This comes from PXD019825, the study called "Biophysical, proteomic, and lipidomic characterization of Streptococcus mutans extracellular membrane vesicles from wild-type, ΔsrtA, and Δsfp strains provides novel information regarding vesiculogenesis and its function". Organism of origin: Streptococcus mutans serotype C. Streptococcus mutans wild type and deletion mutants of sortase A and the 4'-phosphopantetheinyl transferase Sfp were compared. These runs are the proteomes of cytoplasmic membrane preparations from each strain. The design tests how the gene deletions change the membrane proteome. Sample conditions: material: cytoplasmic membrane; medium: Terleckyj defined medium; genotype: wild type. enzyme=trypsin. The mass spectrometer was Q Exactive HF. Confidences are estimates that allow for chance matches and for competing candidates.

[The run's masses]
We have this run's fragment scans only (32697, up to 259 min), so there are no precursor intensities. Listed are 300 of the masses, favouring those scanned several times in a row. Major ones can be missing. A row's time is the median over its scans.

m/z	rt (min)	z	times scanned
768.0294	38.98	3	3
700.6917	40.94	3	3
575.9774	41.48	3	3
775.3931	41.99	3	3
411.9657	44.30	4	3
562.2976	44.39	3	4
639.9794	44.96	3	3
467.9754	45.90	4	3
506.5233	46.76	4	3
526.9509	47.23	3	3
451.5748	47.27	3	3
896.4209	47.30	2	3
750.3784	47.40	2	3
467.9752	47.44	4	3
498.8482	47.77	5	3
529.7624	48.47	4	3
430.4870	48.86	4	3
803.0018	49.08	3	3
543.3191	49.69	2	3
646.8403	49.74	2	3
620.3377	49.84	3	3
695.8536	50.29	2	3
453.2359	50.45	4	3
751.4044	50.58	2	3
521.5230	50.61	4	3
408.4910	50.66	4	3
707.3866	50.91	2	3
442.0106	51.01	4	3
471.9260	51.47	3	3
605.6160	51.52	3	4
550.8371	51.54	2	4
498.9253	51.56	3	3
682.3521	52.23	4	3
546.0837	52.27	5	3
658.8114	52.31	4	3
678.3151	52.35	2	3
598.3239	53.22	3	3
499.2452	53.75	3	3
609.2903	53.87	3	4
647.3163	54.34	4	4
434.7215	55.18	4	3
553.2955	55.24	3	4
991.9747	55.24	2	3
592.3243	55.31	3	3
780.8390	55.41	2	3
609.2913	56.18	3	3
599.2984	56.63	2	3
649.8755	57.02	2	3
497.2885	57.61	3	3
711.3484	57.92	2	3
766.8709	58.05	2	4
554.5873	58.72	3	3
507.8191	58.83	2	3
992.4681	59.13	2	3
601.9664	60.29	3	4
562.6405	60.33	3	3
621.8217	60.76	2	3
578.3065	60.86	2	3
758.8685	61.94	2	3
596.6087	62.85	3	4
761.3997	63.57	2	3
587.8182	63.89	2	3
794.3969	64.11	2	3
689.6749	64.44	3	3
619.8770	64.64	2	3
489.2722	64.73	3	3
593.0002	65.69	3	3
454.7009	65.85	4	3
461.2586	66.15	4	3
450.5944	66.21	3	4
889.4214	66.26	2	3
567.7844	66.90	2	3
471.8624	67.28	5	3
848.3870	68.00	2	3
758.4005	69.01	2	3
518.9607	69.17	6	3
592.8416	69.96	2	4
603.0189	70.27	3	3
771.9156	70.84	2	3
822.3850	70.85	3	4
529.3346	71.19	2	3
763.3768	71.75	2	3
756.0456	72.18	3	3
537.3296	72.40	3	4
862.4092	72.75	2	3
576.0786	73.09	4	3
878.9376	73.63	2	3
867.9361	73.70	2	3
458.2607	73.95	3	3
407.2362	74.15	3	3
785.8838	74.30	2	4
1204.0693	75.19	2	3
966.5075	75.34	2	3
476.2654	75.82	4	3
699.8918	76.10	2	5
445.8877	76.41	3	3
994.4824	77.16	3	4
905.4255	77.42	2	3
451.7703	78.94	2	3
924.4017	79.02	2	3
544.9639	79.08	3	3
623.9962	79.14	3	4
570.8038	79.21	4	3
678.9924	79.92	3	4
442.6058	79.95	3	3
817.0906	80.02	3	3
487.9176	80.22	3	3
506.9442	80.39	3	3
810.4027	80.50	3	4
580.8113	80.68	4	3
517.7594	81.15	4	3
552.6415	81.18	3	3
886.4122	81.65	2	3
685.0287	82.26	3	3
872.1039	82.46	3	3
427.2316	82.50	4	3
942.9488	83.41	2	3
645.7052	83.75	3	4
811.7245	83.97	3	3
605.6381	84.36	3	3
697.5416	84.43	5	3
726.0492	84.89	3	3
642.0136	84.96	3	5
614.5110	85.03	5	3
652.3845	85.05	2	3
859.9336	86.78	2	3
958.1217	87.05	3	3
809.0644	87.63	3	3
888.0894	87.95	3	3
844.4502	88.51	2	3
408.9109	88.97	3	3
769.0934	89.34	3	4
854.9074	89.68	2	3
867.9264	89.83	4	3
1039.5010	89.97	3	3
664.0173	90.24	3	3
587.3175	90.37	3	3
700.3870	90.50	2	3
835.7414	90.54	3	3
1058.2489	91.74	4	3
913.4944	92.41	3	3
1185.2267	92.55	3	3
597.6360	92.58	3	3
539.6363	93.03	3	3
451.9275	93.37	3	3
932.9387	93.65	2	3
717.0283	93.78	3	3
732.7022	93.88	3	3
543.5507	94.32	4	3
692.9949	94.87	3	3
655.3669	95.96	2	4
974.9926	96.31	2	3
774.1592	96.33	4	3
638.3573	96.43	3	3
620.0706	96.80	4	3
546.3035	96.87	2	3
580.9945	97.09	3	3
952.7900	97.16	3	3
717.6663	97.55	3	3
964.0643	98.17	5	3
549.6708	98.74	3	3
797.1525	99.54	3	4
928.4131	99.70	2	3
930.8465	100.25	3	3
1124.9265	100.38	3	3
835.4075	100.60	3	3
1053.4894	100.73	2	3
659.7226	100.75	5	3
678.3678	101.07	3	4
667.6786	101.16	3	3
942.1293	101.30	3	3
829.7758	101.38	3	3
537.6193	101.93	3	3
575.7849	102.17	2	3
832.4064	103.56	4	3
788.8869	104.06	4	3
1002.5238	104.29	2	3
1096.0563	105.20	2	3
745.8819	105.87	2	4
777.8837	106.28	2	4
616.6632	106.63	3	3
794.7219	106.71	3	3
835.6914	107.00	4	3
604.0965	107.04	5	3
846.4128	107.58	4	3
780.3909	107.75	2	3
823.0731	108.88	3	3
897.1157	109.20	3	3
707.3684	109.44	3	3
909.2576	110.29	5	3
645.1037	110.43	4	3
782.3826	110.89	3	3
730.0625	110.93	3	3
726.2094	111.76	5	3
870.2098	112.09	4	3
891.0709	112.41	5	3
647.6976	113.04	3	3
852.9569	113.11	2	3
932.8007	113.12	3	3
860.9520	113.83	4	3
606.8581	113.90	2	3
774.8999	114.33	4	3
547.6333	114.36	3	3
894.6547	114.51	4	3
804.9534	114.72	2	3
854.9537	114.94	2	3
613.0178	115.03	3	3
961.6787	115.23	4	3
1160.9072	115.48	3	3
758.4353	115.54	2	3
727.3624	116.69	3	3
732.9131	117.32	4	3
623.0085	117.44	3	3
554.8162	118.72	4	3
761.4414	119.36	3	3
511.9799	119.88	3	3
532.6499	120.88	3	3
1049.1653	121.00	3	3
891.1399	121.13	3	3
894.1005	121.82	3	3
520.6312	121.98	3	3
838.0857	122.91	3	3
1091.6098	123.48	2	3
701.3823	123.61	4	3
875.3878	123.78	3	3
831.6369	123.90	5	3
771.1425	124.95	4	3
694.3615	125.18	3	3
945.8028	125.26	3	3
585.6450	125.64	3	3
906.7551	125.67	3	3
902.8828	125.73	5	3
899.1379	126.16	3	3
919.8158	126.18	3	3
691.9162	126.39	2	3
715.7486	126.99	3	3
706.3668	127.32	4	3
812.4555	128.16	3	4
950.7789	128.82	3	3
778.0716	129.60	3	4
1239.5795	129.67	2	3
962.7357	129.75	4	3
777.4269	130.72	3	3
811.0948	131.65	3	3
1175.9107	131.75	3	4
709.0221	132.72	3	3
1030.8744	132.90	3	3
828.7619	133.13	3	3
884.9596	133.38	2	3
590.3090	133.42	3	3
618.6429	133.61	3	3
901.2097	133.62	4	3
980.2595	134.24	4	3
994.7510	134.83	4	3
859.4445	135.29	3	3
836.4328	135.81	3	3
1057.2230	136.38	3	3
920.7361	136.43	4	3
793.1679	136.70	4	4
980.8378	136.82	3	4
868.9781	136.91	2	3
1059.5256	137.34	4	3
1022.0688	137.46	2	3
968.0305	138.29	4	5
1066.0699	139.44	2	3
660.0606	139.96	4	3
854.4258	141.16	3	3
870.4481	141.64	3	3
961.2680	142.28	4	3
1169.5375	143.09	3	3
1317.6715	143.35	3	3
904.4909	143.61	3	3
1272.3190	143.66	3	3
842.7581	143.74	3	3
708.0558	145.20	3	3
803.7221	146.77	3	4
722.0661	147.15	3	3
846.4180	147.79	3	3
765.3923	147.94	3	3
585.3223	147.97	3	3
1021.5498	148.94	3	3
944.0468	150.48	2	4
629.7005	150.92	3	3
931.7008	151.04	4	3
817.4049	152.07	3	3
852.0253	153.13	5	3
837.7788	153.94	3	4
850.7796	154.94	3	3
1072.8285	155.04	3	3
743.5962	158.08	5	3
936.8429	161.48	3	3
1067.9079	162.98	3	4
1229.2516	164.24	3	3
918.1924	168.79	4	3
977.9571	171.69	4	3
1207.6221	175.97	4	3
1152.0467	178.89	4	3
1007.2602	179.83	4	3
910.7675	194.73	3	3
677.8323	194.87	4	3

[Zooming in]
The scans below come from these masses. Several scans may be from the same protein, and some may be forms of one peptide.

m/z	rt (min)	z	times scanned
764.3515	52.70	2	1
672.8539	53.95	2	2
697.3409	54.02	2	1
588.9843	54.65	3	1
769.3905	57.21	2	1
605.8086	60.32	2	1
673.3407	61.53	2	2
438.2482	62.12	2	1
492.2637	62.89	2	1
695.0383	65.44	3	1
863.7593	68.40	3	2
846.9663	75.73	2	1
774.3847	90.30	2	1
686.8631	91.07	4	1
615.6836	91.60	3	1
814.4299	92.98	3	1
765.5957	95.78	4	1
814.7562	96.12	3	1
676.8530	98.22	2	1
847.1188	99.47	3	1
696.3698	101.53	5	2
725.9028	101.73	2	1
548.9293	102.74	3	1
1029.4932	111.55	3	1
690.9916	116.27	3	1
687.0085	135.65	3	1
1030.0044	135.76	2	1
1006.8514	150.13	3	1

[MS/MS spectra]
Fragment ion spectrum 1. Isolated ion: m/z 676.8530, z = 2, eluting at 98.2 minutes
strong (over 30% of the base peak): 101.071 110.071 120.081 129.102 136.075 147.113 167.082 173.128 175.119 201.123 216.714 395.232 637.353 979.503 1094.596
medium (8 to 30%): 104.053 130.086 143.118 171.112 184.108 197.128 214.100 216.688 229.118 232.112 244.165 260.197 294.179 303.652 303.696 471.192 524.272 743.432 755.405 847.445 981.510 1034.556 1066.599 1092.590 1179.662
Candidate: QMLDQVLETFK selected as M+1 - 99%
Protein: UDP-N-acetylglucosamine 2-epimerase (non-hydrolyzing) (wecB, A0AAX1K319)
Identified fragments:
147.113 y1
294.179 y2
395.232 y3
524.272 y4
637.353 y5
979.503 y8
1092.590 y9
129.102 y1-H2O
130.086 y1-NH3
847.445 y7-NH3
471.192 b4-NH3
101.071 a1
232.112 a2
104.053 immonium M
120.081 immonium F

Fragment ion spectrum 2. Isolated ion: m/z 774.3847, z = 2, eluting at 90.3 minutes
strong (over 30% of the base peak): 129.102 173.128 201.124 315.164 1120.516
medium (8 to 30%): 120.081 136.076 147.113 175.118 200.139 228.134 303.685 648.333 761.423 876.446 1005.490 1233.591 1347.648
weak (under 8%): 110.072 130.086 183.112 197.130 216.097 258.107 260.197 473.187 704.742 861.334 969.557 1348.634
Candidate: SINLDEDLMQEIK - 99%
Protein: Gramicidin S synthetase (SMU_1341c, Q8DTJ6)
Identified fragments:
147.113 y1
260.197 y2
648.333 y5
761.423 y6
876.446 y7
1005.490 y8
1120.516 y9
1233.591 y10
1347.648 y11
201.124 b2
315.164 b3
129.102 y1-H2O
130.086 y1-NH3
183.112 b2-H2O
173.128 a2
200.139 internal IN-CO
228.134 internal IN
258.107 internal QE
473.187 internal LDED

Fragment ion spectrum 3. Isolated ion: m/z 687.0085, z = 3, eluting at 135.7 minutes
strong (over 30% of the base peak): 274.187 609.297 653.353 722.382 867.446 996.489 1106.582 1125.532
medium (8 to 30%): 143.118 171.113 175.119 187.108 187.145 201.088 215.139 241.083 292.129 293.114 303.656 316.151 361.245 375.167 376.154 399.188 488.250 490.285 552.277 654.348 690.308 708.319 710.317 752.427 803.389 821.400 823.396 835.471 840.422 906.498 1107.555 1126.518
Candidate: YQTISDLIEEDVYETLK - 99%
Protein: Argininosuccinate lyase (argH, Q8DVX5)
Identified fragments:
361.245 y3
490.285 y4
653.353 y5
752.427 y6
867.446 y7
996.489 y8
1125.532 y9
292.129 b2
708.319 b6
821.400 b7
375.167 b3-H2O
376.154 b3-NH3
488.250 b4-H2O
690.308 b6-H2O
803.389 b7-H2O
316.151 internal ISD
Probable co-eluting peptide: AVDNVNNIIAEALIGYDVR (3+, m/z 687.03): b2 171.113, y1 175.119, y2 274.187, y4 552.277, y5 609.297, y6 722.382, y7 835.471, b8 840.422, y10 1106.582

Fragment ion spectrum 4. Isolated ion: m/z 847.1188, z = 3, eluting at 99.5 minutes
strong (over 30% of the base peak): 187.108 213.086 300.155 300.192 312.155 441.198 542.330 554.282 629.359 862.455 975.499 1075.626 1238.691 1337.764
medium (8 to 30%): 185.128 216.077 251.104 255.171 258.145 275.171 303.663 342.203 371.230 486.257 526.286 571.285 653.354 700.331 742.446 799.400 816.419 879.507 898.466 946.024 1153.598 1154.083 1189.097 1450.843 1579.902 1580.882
Candidate: SVLADYPDVELVYPVHLSPAVQK - 99%
Protein: UDP-N-acetylglucosamine 2-epimerase (non-hydrolyzing) (wecB, A0AAX1K319)
Identified fragments:
275.171 y2
542.330 y5
629.359 y6
742.446 y7
879.507 y8
1075.626 y10
1238.691 y11
1337.764 y12
1450.843 y13
1579.902 y14
946.024 y17(2+)
187.108 b2
300.192 b3
371.230 b4
486.257 b5
258.145 y2-NH3
185.128 internal LA
213.086 internal PD
300.155 internal LAD
312.155 internal PDV
342.203 internal VEL
441.198 internal PDVE
554.282 internal PDVEL
653.354 internal PDVELV

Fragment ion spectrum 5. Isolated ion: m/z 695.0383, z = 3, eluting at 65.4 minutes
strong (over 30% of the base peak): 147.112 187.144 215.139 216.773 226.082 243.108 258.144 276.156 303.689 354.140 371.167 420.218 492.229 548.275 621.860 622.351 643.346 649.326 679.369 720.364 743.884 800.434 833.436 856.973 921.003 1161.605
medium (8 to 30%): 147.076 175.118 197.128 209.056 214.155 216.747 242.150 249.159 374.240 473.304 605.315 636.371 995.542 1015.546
Candidate: NQQILEDARPSIIITDEK - 99%
Protein: Gramicidin S synthetase (SMU_1341c, Q8DTJ6)
Identified fragments:
147.112 y1
276.156 y2
492.229 y4
605.315 y5
621.860 y11(2+)
679.369 y12(2+)
743.884 y13(2+)
800.434 y14(2+)
856.973 y15(2+)
921.003 y16(2+)
243.108 b2
371.167 b3
258.144 y2-H2O
226.082 b2-NH3
354.140 b3-NH3
187.144 internal IT-CO
197.128 internal IT-H2O
214.155 internal QI-CO
215.139 internal IT
242.150 internal QI

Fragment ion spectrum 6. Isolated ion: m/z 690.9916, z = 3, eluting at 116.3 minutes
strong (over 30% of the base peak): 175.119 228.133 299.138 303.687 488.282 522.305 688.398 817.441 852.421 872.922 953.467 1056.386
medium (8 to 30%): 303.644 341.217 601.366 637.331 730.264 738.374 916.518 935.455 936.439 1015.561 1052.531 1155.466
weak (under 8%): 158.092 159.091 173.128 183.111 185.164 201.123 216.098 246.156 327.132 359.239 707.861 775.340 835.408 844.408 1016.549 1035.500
Candidate: YYGGTDYVDVVESLAIER + a sodium ion in place of a proton (+21.982 Da) (site open) - 90%
Protein: Serine hydroxymethyltransferase (glyA, Q8DU67)
Identified fragments:
175.119 y1
488.282 y4
601.366 y5
688.398 y6
817.441 y7
916.518 y8
707.861 y12(2+)
844.408 y15(2+)
872.922 y16(2+)
327.132 b2
1056.386 b9
1155.466 b10
158.092 y1-NH3
835.408 y15-H2O(2+)
299.138 a2
173.128 internal SL-CO
183.111 internal SL-H2O
201.123 internal SL
216.098 internal GGT

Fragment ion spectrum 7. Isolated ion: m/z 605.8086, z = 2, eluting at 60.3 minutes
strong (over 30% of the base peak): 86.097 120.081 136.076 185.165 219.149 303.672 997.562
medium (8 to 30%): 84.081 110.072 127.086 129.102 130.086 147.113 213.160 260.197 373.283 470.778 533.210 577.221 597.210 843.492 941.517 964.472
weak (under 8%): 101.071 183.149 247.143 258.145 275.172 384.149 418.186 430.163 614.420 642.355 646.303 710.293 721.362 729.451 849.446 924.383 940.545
Candidate: FVDADQFIQK - 90%
Protein: ABC transporter, ATP-binding protein (SMU_525, Q8DVG5)
Identified fragments:
147.113 y1
275.172 y2
849.446 y7
964.472 y8
247.143 b2
129.102 y1-H2O
130.086 y1-NH3
258.145 y2-NH3
219.149 a2
84.081 immonium K-NH3
86.097 immonium L/I
101.071 immonium Q
120.081 immonium F

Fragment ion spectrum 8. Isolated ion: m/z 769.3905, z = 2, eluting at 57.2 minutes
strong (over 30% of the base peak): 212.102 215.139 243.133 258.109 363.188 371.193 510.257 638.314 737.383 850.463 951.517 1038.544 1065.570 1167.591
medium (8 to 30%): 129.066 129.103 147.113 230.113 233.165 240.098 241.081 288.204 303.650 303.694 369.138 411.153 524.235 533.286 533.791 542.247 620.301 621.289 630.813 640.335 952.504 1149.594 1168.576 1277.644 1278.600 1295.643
Candidate: LEQESTLVQFSEK - 99%
Protein: Large ribosomal subunit protein bL9 (rplI, A0AAX1K1Y9)
Identified fragments:
147.113 y1
363.188 y3
510.257 y4
638.314 y5
737.383 y6
850.463 y7
951.517 y8
1038.544 y9
1167.591 y10
1295.643 y11
243.133 b2
371.193 b3
129.103 y1-H2O
620.301 y5-H2O
621.289 y5-NH3
1277.644 y11-H2O
215.139 a2
230.113 internal EQ-CO
240.098 internal EQ-H2O
258.109 internal EQ

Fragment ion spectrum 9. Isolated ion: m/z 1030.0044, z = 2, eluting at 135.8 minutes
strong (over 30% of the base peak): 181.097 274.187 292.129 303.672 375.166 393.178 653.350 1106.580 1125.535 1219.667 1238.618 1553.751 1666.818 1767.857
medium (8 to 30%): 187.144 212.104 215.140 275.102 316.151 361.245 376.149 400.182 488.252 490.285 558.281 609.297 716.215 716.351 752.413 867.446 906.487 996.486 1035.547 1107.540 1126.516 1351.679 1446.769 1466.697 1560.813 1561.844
The same neutral mass as scan 3, at another charge and at about the same time. Recurring here: scan 3's b2, y3, y4, y5, y6, y7, y8 and y9.
Candidate: YQTISDLIEEDVYETLK - 99%
Protein: Argininosuccinate lyase (argH, Q8DVX5)
Identified fragments:
361.245 y3
490.285 y4
653.350 y5
752.413 y6
867.446 y7
996.486 y8
1125.535 y9
1238.618 y10
1351.679 y11
1466.697 y12
1553.751 y13
1666.818 y14
1767.857 y15
292.129 b2
393.178 b3
1107.540 y9-H2O
275.102 b2-NH3
375.166 b3-H2O
376.149 b3-NH3
488.252 b4-H2O
187.144 internal TI-CO
215.140 internal TI
316.151 internal ISD

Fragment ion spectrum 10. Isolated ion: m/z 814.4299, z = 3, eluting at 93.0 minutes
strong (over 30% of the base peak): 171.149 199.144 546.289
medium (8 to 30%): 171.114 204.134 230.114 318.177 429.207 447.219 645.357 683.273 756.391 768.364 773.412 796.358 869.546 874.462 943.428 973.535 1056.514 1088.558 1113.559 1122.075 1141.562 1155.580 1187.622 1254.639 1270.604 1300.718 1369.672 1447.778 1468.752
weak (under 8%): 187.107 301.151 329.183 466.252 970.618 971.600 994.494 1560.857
Candidate: VVSGASENHLFLVDVTQVVENGK - 99%
Protein: Serine hydroxymethyltransferase (glyA, Q8DU67)
Identified fragments:
204.134 y2
318.177 y3
447.219 y4
546.289 y5
645.357 y6
773.412 y7
874.462 y8
973.535 y9
1088.558 y10
1187.622 y11
1300.718 y12
1447.778 y13
1560.857 y14
1122.075 y21(2+)
199.144 b2
994.494 b10
1141.562 b11
1254.639 b12
1468.752 b14
187.107 y2-NH3
301.151 y3-NH3
429.207 y4-H2O
756.391 y7-NH3
1113.559 y21-NH3(2+)
171.149 a2
230.114 internal TQ
329.183 internal VTQ

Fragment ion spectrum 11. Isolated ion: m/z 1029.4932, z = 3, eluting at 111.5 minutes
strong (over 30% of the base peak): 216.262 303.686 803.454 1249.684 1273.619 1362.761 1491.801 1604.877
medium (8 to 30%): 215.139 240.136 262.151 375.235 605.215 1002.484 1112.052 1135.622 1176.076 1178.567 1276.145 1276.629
Candidate: ASDDFSLQDC[+57.0215]EN[+0.9840]VLELNGFKSELVISR - 70%; or ASDDFSLQ[+0.9840]DC[+57.0215]ENVLELNGFKSELVISR - 5%
The peaks do not settle the modification site.
Protein: Helix-turn-helix transcriptional regulator (IGS65_004060, A0AAX1K4L2), if the peptide is right
Identified fragments (top candidate):
262.151 y2
375.235 y3
803.454 y7
1249.684 y11
1362.761 y12
1491.801 y13
1604.877 y14
1112.052 y19(2+)
1176.076 y20(2+)
1276.145 y22(2+)
605.215 b6-H2O

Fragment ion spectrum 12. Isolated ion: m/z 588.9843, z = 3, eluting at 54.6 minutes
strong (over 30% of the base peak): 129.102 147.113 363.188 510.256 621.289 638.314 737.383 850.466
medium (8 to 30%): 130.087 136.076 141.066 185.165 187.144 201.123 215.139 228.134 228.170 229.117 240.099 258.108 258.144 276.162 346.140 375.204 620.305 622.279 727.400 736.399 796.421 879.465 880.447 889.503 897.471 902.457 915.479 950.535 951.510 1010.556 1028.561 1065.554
Compared with scan 8, the neutral mass is about 227.16 Da heavier. The peaks in common include that scan's y1, y3, y4, y5, y6, y7 and y8.
Candidate: VKLEQESTLVQFSEK - 99%
Protein: Large ribosomal subunit protein bL9 (rplI, A0AAX1K1Y9)
Identified fragments:
147.113 y1
363.188 y3
510.256 y4
638.314 y5
737.383 y6
850.466 y7
951.510 y8
228.170 b2
727.400 b6
915.479 b8
1028.561 b9
129.102 y1-H2O
130.087 y1-NH3
258.144 y2-H2O
620.305 y5-H2O
621.289 y5-NH3
796.421 b7-H2O
897.471 b8-H2O
1010.556 b9-H2O
736.399 b13-H2O(2+)
187.144 internal TL-CO
215.139 internal TL
228.134 internal VQ
240.099 internal EQ-H2O
258.108 internal EQ
375.204 internal VQF

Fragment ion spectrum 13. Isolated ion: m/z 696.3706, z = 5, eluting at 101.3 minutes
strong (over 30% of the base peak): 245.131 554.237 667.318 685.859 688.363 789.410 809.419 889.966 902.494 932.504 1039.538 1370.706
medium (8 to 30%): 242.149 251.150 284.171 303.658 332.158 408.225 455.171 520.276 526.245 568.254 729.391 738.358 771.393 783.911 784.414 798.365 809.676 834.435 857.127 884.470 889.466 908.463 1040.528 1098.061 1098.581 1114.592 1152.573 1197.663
Candidate: LMVDMAHIAGLVAAGLHPNPVPYAHITTTTTHK - 90%
Protein: a variant or close relative of Serine hydroxymethyltransferase (glyA, Q8DU67)
Identified fragments:
284.171 y2
688.363 y6
789.410 y7
902.494 y8
1039.538 y9
520.276 y9(2+)
1370.706 y12
685.859 y12(2+)
783.911 y14(2+)
889.466 y16(2+)
245.131 b2
798.365 b7
1152.573 b11
771.393 y7-H2O
884.470 y8-H2O
242.149 internal IAG
251.150 internal HI
332.158 internal PYA
408.225 internal PNPV
455.171 internal DMAH
784.414 y14(2+)+i
889.966 y16(2+)+i

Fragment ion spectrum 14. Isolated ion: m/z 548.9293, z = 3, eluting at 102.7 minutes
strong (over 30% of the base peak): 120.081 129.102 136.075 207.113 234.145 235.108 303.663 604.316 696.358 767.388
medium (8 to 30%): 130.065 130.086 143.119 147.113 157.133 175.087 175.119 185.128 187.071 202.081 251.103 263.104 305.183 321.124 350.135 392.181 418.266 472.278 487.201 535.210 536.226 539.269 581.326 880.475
Candidate: DFSNATELADYLASK - 99%
Protein: Argininosuccinate lyase (argH, Q8DVX5)
Identified fragments:
147.113 y1
234.145 y2
305.183 y3
418.266 y4
581.326 y5
696.358 y6
767.388 y7
880.475 y8
263.104 b2
350.135 b3
535.210 b5
129.102 y1-H2O
130.086 y1-NH3
235.108 a2
157.133 internal LA-CO
185.128 internal LA
187.071 internal AD
202.081 internal SN
392.181 internal DYL
120.081 immonium F
136.075 immonium Y

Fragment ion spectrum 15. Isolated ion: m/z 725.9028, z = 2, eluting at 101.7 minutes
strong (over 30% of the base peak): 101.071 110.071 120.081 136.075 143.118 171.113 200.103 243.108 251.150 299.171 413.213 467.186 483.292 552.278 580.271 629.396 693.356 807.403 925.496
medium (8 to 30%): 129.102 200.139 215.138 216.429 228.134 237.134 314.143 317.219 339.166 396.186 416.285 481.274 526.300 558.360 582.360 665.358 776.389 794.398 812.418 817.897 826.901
Candidate: VAQNILDDVHITL - 99%
Protein: Serine hydroxymethyltransferase (glyA, Q8DU67)
Identified fragments:
483.292 y4
582.360 y5
812.418 y7
925.496 y8
171.113 b2
299.171 b3
413.213 b4
526.300 b5
215.138 y2-H2O
794.398 y7-H2O
396.186 b4-NH3
143.118 a2
314.143 internal AQN
467.186 internal DDVH
101.071 immonium Q
110.071 immonium H

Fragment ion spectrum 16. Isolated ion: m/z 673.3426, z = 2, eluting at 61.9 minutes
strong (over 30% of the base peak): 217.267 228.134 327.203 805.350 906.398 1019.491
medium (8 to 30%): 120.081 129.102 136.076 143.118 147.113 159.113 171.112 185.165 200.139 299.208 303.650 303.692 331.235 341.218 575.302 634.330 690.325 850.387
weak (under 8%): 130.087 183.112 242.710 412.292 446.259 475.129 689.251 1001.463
Candidate: GGLVLTN[+0.9840]DEDLAK - 99%
Protein: Serine hydroxymethyltransferase (glyA, Q8DU67)
Identified fragments:
147.113 y1
331.235 y3
446.259 y4
575.302 y5
690.325 y6
805.350 y7
906.398 y8
1019.491 y9
228.134 b3
327.203 b4
129.102 y1-H2O
130.087 y1-NH3
1001.463 y9-H2O
200.139 a3
299.208 a4
143.118 internal GL-CO
171.112 internal GL
475.129 internal N[+0.9840]DED

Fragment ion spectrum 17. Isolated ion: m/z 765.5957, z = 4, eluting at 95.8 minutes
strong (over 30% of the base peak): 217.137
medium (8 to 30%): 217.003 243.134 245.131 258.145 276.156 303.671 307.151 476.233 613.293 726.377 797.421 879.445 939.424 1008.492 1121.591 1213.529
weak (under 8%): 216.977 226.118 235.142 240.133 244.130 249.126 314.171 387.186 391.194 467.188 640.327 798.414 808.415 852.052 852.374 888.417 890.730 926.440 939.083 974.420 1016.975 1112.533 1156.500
Candidate: MIFDKDNYEEYDREVWEAIHAEEK - 90%
Protein: Serine hydroxymethyltransferase (glyA, Q8DU67)
Identified fragments:
276.156 y2
476.233 y4
613.293 y5
307.151 y5(2+)
726.377 y6
797.421 y7
926.440 y8
1112.533 y9
1016.975 y16(2+)
939.083 y22(3+)
245.131 b2
1156.500 b9
974.420 b15(2+)
258.145 y2-H2O
387.186 y3-H2O
217.137 a2
244.130 internal DK
314.171 internal EAI
391.194 internal FDK
467.188 internal HAEE
939.424 y22(3+)+i

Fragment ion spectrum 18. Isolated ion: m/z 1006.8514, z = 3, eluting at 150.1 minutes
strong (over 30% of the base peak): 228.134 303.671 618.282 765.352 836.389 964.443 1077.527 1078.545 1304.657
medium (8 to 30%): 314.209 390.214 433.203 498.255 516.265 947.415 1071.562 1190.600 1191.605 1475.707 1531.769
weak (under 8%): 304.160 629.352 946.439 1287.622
Candidate: SLLSDINTNLSESIGGINIIQAFGQEER - 99%
Protein: ABC transporter, ATP-binding protein (SMU_525, Q8DVG5)
Identified fragments:
304.160 y2
433.203 y3
618.282 y5
765.352 y6
836.389 y7
964.443 y8
1077.527 y9
1190.600 y10
1304.657 y11
1531.769 y14
314.209 b3
516.265 b5
629.352 b6
1071.562 b10
1287.622 b12
946.439 y8-H2O
947.415 y8-NH3
498.255 b5-H2O
228.134 internal IN
1191.605 y10+i

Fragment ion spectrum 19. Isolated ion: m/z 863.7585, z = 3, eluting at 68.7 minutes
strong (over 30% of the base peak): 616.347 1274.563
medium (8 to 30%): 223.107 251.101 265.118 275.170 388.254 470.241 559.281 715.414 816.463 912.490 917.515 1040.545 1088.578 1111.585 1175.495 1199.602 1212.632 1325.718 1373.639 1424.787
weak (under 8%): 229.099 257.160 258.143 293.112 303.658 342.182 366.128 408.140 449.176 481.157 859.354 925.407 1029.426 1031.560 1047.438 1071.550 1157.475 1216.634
Candidate: none found

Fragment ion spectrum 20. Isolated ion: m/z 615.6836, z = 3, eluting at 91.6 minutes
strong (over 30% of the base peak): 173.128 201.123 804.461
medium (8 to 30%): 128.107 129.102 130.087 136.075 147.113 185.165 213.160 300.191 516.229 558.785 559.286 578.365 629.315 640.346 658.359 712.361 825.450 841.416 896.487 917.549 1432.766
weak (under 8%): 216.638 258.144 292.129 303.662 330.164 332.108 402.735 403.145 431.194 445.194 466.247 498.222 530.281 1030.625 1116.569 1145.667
Candidate: LAIAFHKLVSTNDIFR - 35%; or ISDELLDLLKSWGLNK selected as M+1 - 10%
More than one peptide fits the precursor and some of the fragments.
Protein: Gramicidin S synthetase (SMU_1341c, Q8DTJ6), if the peptide is right
Identified fragments (top candidate): -

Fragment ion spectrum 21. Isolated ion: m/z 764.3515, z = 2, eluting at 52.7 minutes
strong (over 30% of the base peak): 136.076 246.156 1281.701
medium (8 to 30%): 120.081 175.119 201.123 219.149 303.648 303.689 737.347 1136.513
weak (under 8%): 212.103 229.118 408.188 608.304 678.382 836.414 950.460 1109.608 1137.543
Candidate: DIYGENVETVTC[+57.0215]K - 99%
Protein: Gramicidin S synthetase (SMU_1341c, Q8DTJ6)
Identified fragments:
408.188 y3
608.304 y5
737.347 y6
836.414 y7
950.460 y8
1136.513 y10
229.118 b2
201.123 a2
136.076 immonium Y

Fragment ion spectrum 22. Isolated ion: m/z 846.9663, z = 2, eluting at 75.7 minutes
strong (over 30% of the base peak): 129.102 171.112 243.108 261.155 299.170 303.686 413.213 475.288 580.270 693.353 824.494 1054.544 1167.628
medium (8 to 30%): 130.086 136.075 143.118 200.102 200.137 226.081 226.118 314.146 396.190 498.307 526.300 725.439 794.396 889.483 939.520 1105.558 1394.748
Relative to scan 15, the neutral mass is about 242.13 Da heavier. Shared peaks include that scan's b2, b3, b4 and b5. Moved by the same mass: that scan's y5 to 824.494 (y7 here), y7 to 1054.544 (y9 here), y8 to 1167.628 (y10 here).
Candidate: VAQNILDDVHITLNK - 99%
Protein: Serine hydroxymethyltransferase (glyA, Q8DU67)
Identified fragments:
261.155 y2
475.288 y4
725.439 y6
824.494 y7
939.520 y8
1054.544 y9
1167.628 y10
1394.748 y12
171.112 b2
299.170 b3
413.213 b4
526.300 b5
1105.558 b10
129.102 y1-H2O
130.086 y1-NH3
396.190 b4-NH3
143.118 a2
200.102 internal AQ
243.108 internal QN
314.146 internal AQN

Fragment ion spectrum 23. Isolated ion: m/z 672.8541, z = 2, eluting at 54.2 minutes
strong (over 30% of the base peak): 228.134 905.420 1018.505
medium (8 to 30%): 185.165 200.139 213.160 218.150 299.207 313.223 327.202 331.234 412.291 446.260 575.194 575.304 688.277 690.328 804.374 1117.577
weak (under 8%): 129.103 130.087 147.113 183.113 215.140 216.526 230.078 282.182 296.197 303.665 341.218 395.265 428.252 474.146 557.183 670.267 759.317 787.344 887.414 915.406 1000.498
Against scan 16, the neutral mass is about 0.98 Da lighter. The peaks in common include that scan's b3, b4, y1, y3, y4, y5 and y6. Moved by the same mass: that scan's y7 to 804.374, y8 to 905.420, y9 to 1018.505.
Candidate: GGLVLTNDEDLAK - 99%
Protein: Serine hydroxymethyltransferase (glyA, Q8DU67)
Identified fragments:
147.113 y1
218.150 y2
331.234 y3
446.260 y4
575.304 y5
690.328 y6
804.374 y7
905.420 y8
1018.505 y9
1117.577 y10
228.134 b3
327.202 b4
129.103 y1-H2O
130.087 y1-NH3
313.223 y3-H2O
428.252 y4-H2O
787.344 y7-NH3
887.414 y8-H2O
1000.498 y9-H2O
200.139 a3
299.207 a4
185.165 internal LV-CO
213.160 internal LV
215.140 internal LT
230.078 internal ND
474.146 internal NDED

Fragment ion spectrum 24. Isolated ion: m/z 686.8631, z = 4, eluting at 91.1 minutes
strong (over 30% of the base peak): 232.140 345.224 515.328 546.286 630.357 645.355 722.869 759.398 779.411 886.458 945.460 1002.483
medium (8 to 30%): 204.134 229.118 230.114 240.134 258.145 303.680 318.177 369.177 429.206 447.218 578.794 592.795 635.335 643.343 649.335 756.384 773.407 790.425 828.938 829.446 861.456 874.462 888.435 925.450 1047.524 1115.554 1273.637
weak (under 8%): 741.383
Compared with scan 10, this peptide measures about 303.16 Da heavier. Recurring here: that scan's y2, y3, y4, y5, y6, y7 and y8.
Candidate: FRVVSGASENHLFLVDVTQVVENGK - 99%
Protein: Serine hydroxymethyltransferase (glyA, Q8DU67)
Identified fragments:
204.134 y2
318.177 y3
447.218 y4
546.286 y5
645.355 y6
773.407 y7
874.462 y8
1047.524 b10
592.795 b11(2+)
649.335 b12(2+)
722.869 b13(2+)
779.411 b14(2+)
828.938 b15(2+)
886.458 b16(2+)
429.206 y4-H2O
756.384 y7-NH3
229.118 internal VE
230.114 internal TQ
829.446 b15(2+)+i
Probable co-eluting peptide: GISVEAEVGTIGGEEDGIIGR (3+, m/z 686.68): y2 232.140, b3 258.145, y3 345.224, y5 515.328, y6 630.357, y7 759.398, y8 888.435, y9 945.460, y10 1002.483, y13 1273.637

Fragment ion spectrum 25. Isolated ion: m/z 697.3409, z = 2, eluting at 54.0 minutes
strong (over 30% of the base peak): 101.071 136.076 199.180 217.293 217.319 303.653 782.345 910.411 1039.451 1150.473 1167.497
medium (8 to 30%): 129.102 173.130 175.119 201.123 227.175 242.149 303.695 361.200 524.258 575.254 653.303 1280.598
Candidate: ILQEQEEYWR - 99%
Protein: Gramicidin S synthetase (SMU_1341c, Q8DTJ6)
Identified fragments:
175.119 y1
361.200 y2
524.258 y3
653.303 y4
782.345 y5
910.411 y6
1039.451 y7
1167.497 y8
1280.598 y9
227.175 b2
1150.473 y8-NH3
575.254 y8-H2O(2+)
199.180 a2
242.149 internal LQ
101.071 immonium Q
136.076 immonium Y

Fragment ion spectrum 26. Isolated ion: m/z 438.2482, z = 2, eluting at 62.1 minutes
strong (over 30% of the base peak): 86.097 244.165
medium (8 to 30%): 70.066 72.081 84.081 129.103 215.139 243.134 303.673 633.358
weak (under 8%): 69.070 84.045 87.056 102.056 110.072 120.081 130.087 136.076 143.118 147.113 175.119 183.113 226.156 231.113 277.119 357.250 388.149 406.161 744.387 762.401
Candidate: IEFELPK - 99%
Protein: Gramicidin S synthetase (SMU_1341c, Q8DTJ6)
Identified fragments:
147.113 y1
244.165 y2
357.250 y3
633.358 y5
762.401 y6
243.134 b2
129.103 y1-H2O
130.087 y1-NH3
226.156 y2-H2O
744.387 y6-H2O
215.139 a2
277.119 internal EF
388.149 internal EFE-H2O
406.161 internal EFE
70.066 immonium P
84.045 immonium E-H2O
84.081 immonium K-NH3
86.097 immonium L/I
102.056 immonium E
120.081 immonium F

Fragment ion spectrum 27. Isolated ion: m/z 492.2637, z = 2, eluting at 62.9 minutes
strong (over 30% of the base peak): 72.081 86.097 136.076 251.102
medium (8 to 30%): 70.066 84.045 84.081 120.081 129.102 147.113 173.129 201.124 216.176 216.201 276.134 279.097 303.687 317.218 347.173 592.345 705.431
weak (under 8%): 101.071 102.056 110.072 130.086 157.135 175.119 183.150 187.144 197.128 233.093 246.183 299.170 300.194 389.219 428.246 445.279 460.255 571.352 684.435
Candidate: DYLFQAVK - 99%
Protein: Helix-turn-helix transcriptional regulator (IGS65_004060, A0AAX1K4L2)
Identified fragments:
147.113 y1
246.183 y2
317.218 y3
445.279 y4
592.345 y5
705.431 y6
279.097 b2
129.102 y1-H2O
130.086 y1-NH3
300.194 y3-NH3
428.246 y4-NH3
251.102 a2
276.134 internal FQ
299.170 internal QAV
347.173 internal FQA
389.219 internal LFQ
460.255 internal LFQA
72.081 immonium V
84.045 immonium Q-NH3
84.081 immonium K-NH3
86.097 immonium L/I
101.071 immonium Q
120.081 immonium F
136.076 immonium Y

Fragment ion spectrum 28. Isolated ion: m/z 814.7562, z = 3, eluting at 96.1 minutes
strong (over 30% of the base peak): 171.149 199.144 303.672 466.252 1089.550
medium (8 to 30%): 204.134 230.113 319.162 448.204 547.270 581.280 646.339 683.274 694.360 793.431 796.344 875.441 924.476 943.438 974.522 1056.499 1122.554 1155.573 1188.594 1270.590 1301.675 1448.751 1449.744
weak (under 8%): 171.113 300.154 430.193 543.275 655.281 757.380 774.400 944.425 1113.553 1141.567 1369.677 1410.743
Against scan 10, this peptide measures about 0.98 Da heavier. The peaks in common include scan 10's b2, b11 and y2. Moved by the same mass: scan 10's y3 to 319.162, y4 to 448.204, y5 to 547.270, y6 to 646.339, y7 to 774.400.
Candidate: VVSGASENHLFLVDVTQVVEN[+0.9840]GK - 99%
Protein: Serine hydroxymethyltransferase (glyA, Q8DU67)
Identified fragments:
204.134 y2
319.162 y3
448.204 y4
547.270 y5
646.339 y6
774.400 y7
875.441 y8
974.522 y9
1089.550 y10
1188.594 y11
1301.675 y12
1448.751 y13
1122.554 y21(2+)
199.144 b2
1141.567 b11
430.193 y4-H2O
757.380 y7-NH3
1113.553 y21-H2O(2+)
171.149 a2
230.113 internal TQ
1449.744 y13+i

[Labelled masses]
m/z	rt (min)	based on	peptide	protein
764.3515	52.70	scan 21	DIYGENVETVTC[+57.0215]K	Gramicidin S synthetase (Q8DTJ6)
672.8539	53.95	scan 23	GGLVLTNDEDLAK	glyA
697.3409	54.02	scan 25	ILQEQEEYWR	Gramicidin S synthetase (Q8DTJ6)
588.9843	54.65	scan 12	VKLEQESTLVQFSEK	rplI
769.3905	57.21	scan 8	LEQESTLVQFSEK	rplI
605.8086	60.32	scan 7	FVDADQFIQK	ABC transporter, ATP-binding protein (Q8DVG5)
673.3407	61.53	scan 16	GGLVLTN[+0.9840]DEDLAK	glyA
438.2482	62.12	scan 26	IEFELPK	Gramicidin S synthetase (Q8DTJ6)
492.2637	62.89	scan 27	DYLFQAVK	Helix-turn-helix transcriptional regulator (A0AAX1K4L2)
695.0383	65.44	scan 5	NQQILEDARPSIIITDEK	Gramicidin S synthetase (Q8DTJ6)
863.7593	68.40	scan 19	unassigned	-
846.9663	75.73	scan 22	VAQNILDDVHITLNK	glyA
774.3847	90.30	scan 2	SINLDEDLMQEIK	Gramicidin S synthetase (Q8DTJ6)
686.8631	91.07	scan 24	FRVVSGASENHLFLVDVTQVVENGK	glyA
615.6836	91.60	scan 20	LAIAFHKLVSTNDIFR (only a guess)	Gramicidin S synthetase (Q8DTJ6), if the peptide is right
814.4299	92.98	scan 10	VVSGASENHLFLVDVTQVVENGK	glyA
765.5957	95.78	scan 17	MIFDKDNYEEYDREVWEAIHAEEK	glyA
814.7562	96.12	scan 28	VVSGASENHLFLVDVTQVVEN[+0.9840]GK	glyA
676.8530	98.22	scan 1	QMLDQVLETFK selected as M+1	wecB
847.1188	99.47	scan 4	SVLADYPDVELVYPVHLSPAVQK	wecB
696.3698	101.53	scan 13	LMVDMAHIAGLVAAGLHPNPVPYAHITTTTTHK	a variant or close relative of glyA
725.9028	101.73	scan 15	VAQNILDDVHITL	glyA
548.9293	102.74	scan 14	DFSNATELADYLASK	argH
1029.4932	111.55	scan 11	ASDDFSLQDC[+57.0215]EN[+0.9840]VLELNGFKSELVISR (uncertain)	Helix-turn-helix transcriptional regulator (A0AAX1K4L2), if the peptide is right
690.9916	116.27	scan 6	YYGGTDYVDVVESLAIER and a sodium ion in place of a proton (+21.982 Da), position not fixed by the fragments	glyA
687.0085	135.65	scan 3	YQTISDLIEEDVYETLK	argH
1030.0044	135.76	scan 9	YQTISDLIEEDVYETLK	argH
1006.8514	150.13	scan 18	SLLSDINTNLSESIGGINIIQAFGQEER	ABC transporter, ATP-binding protein (Q8DVG5)

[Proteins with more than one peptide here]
- Scans 1 and 4: 2 peptides of UDP-N-acetylglucosamine 2-epimerase (non-hydrolyzing) (wecB, A0AAX1K319). These scans cover residues 45-55 and 227-249 of its 382 residues.
- Scans 2, 5, 21, 25 and 26: 5 peptides of Gramicidin S synthetase (SMU_1341c, Q8DTJ6). These scans cover residues 21-46, 318-335, 358-364 and 996-1005 of its 1229 residues. Scan 20 may belong here too.
- Scans 3, 9 and 14: 2 peptides of Argininosuccinate lyase (argH, Q8DVX5). These scans cover residues 367-381 and 414-430 of its 460 residues.
- Scans 6, 10, 13, 15, 16, 17, 22, 23, 24 and 28: 8 peptides of Serine hydroxymethyltransferase (glyA, Q8DU67) or of its close relatives.
- Scans 7 and 18: 2 peptides of ABC transporter, ATP-binding protein (SMU_525, Q8DVG5). These scans cover residues 195-222 and 452-461 of its 580 residues.
- Scans 8 and 12: 2 peptides of Large ribosomal subunit protein bL9 (rplI, A0AAX1K1Y9). These scans cover residues 70-84 of its 150 residues.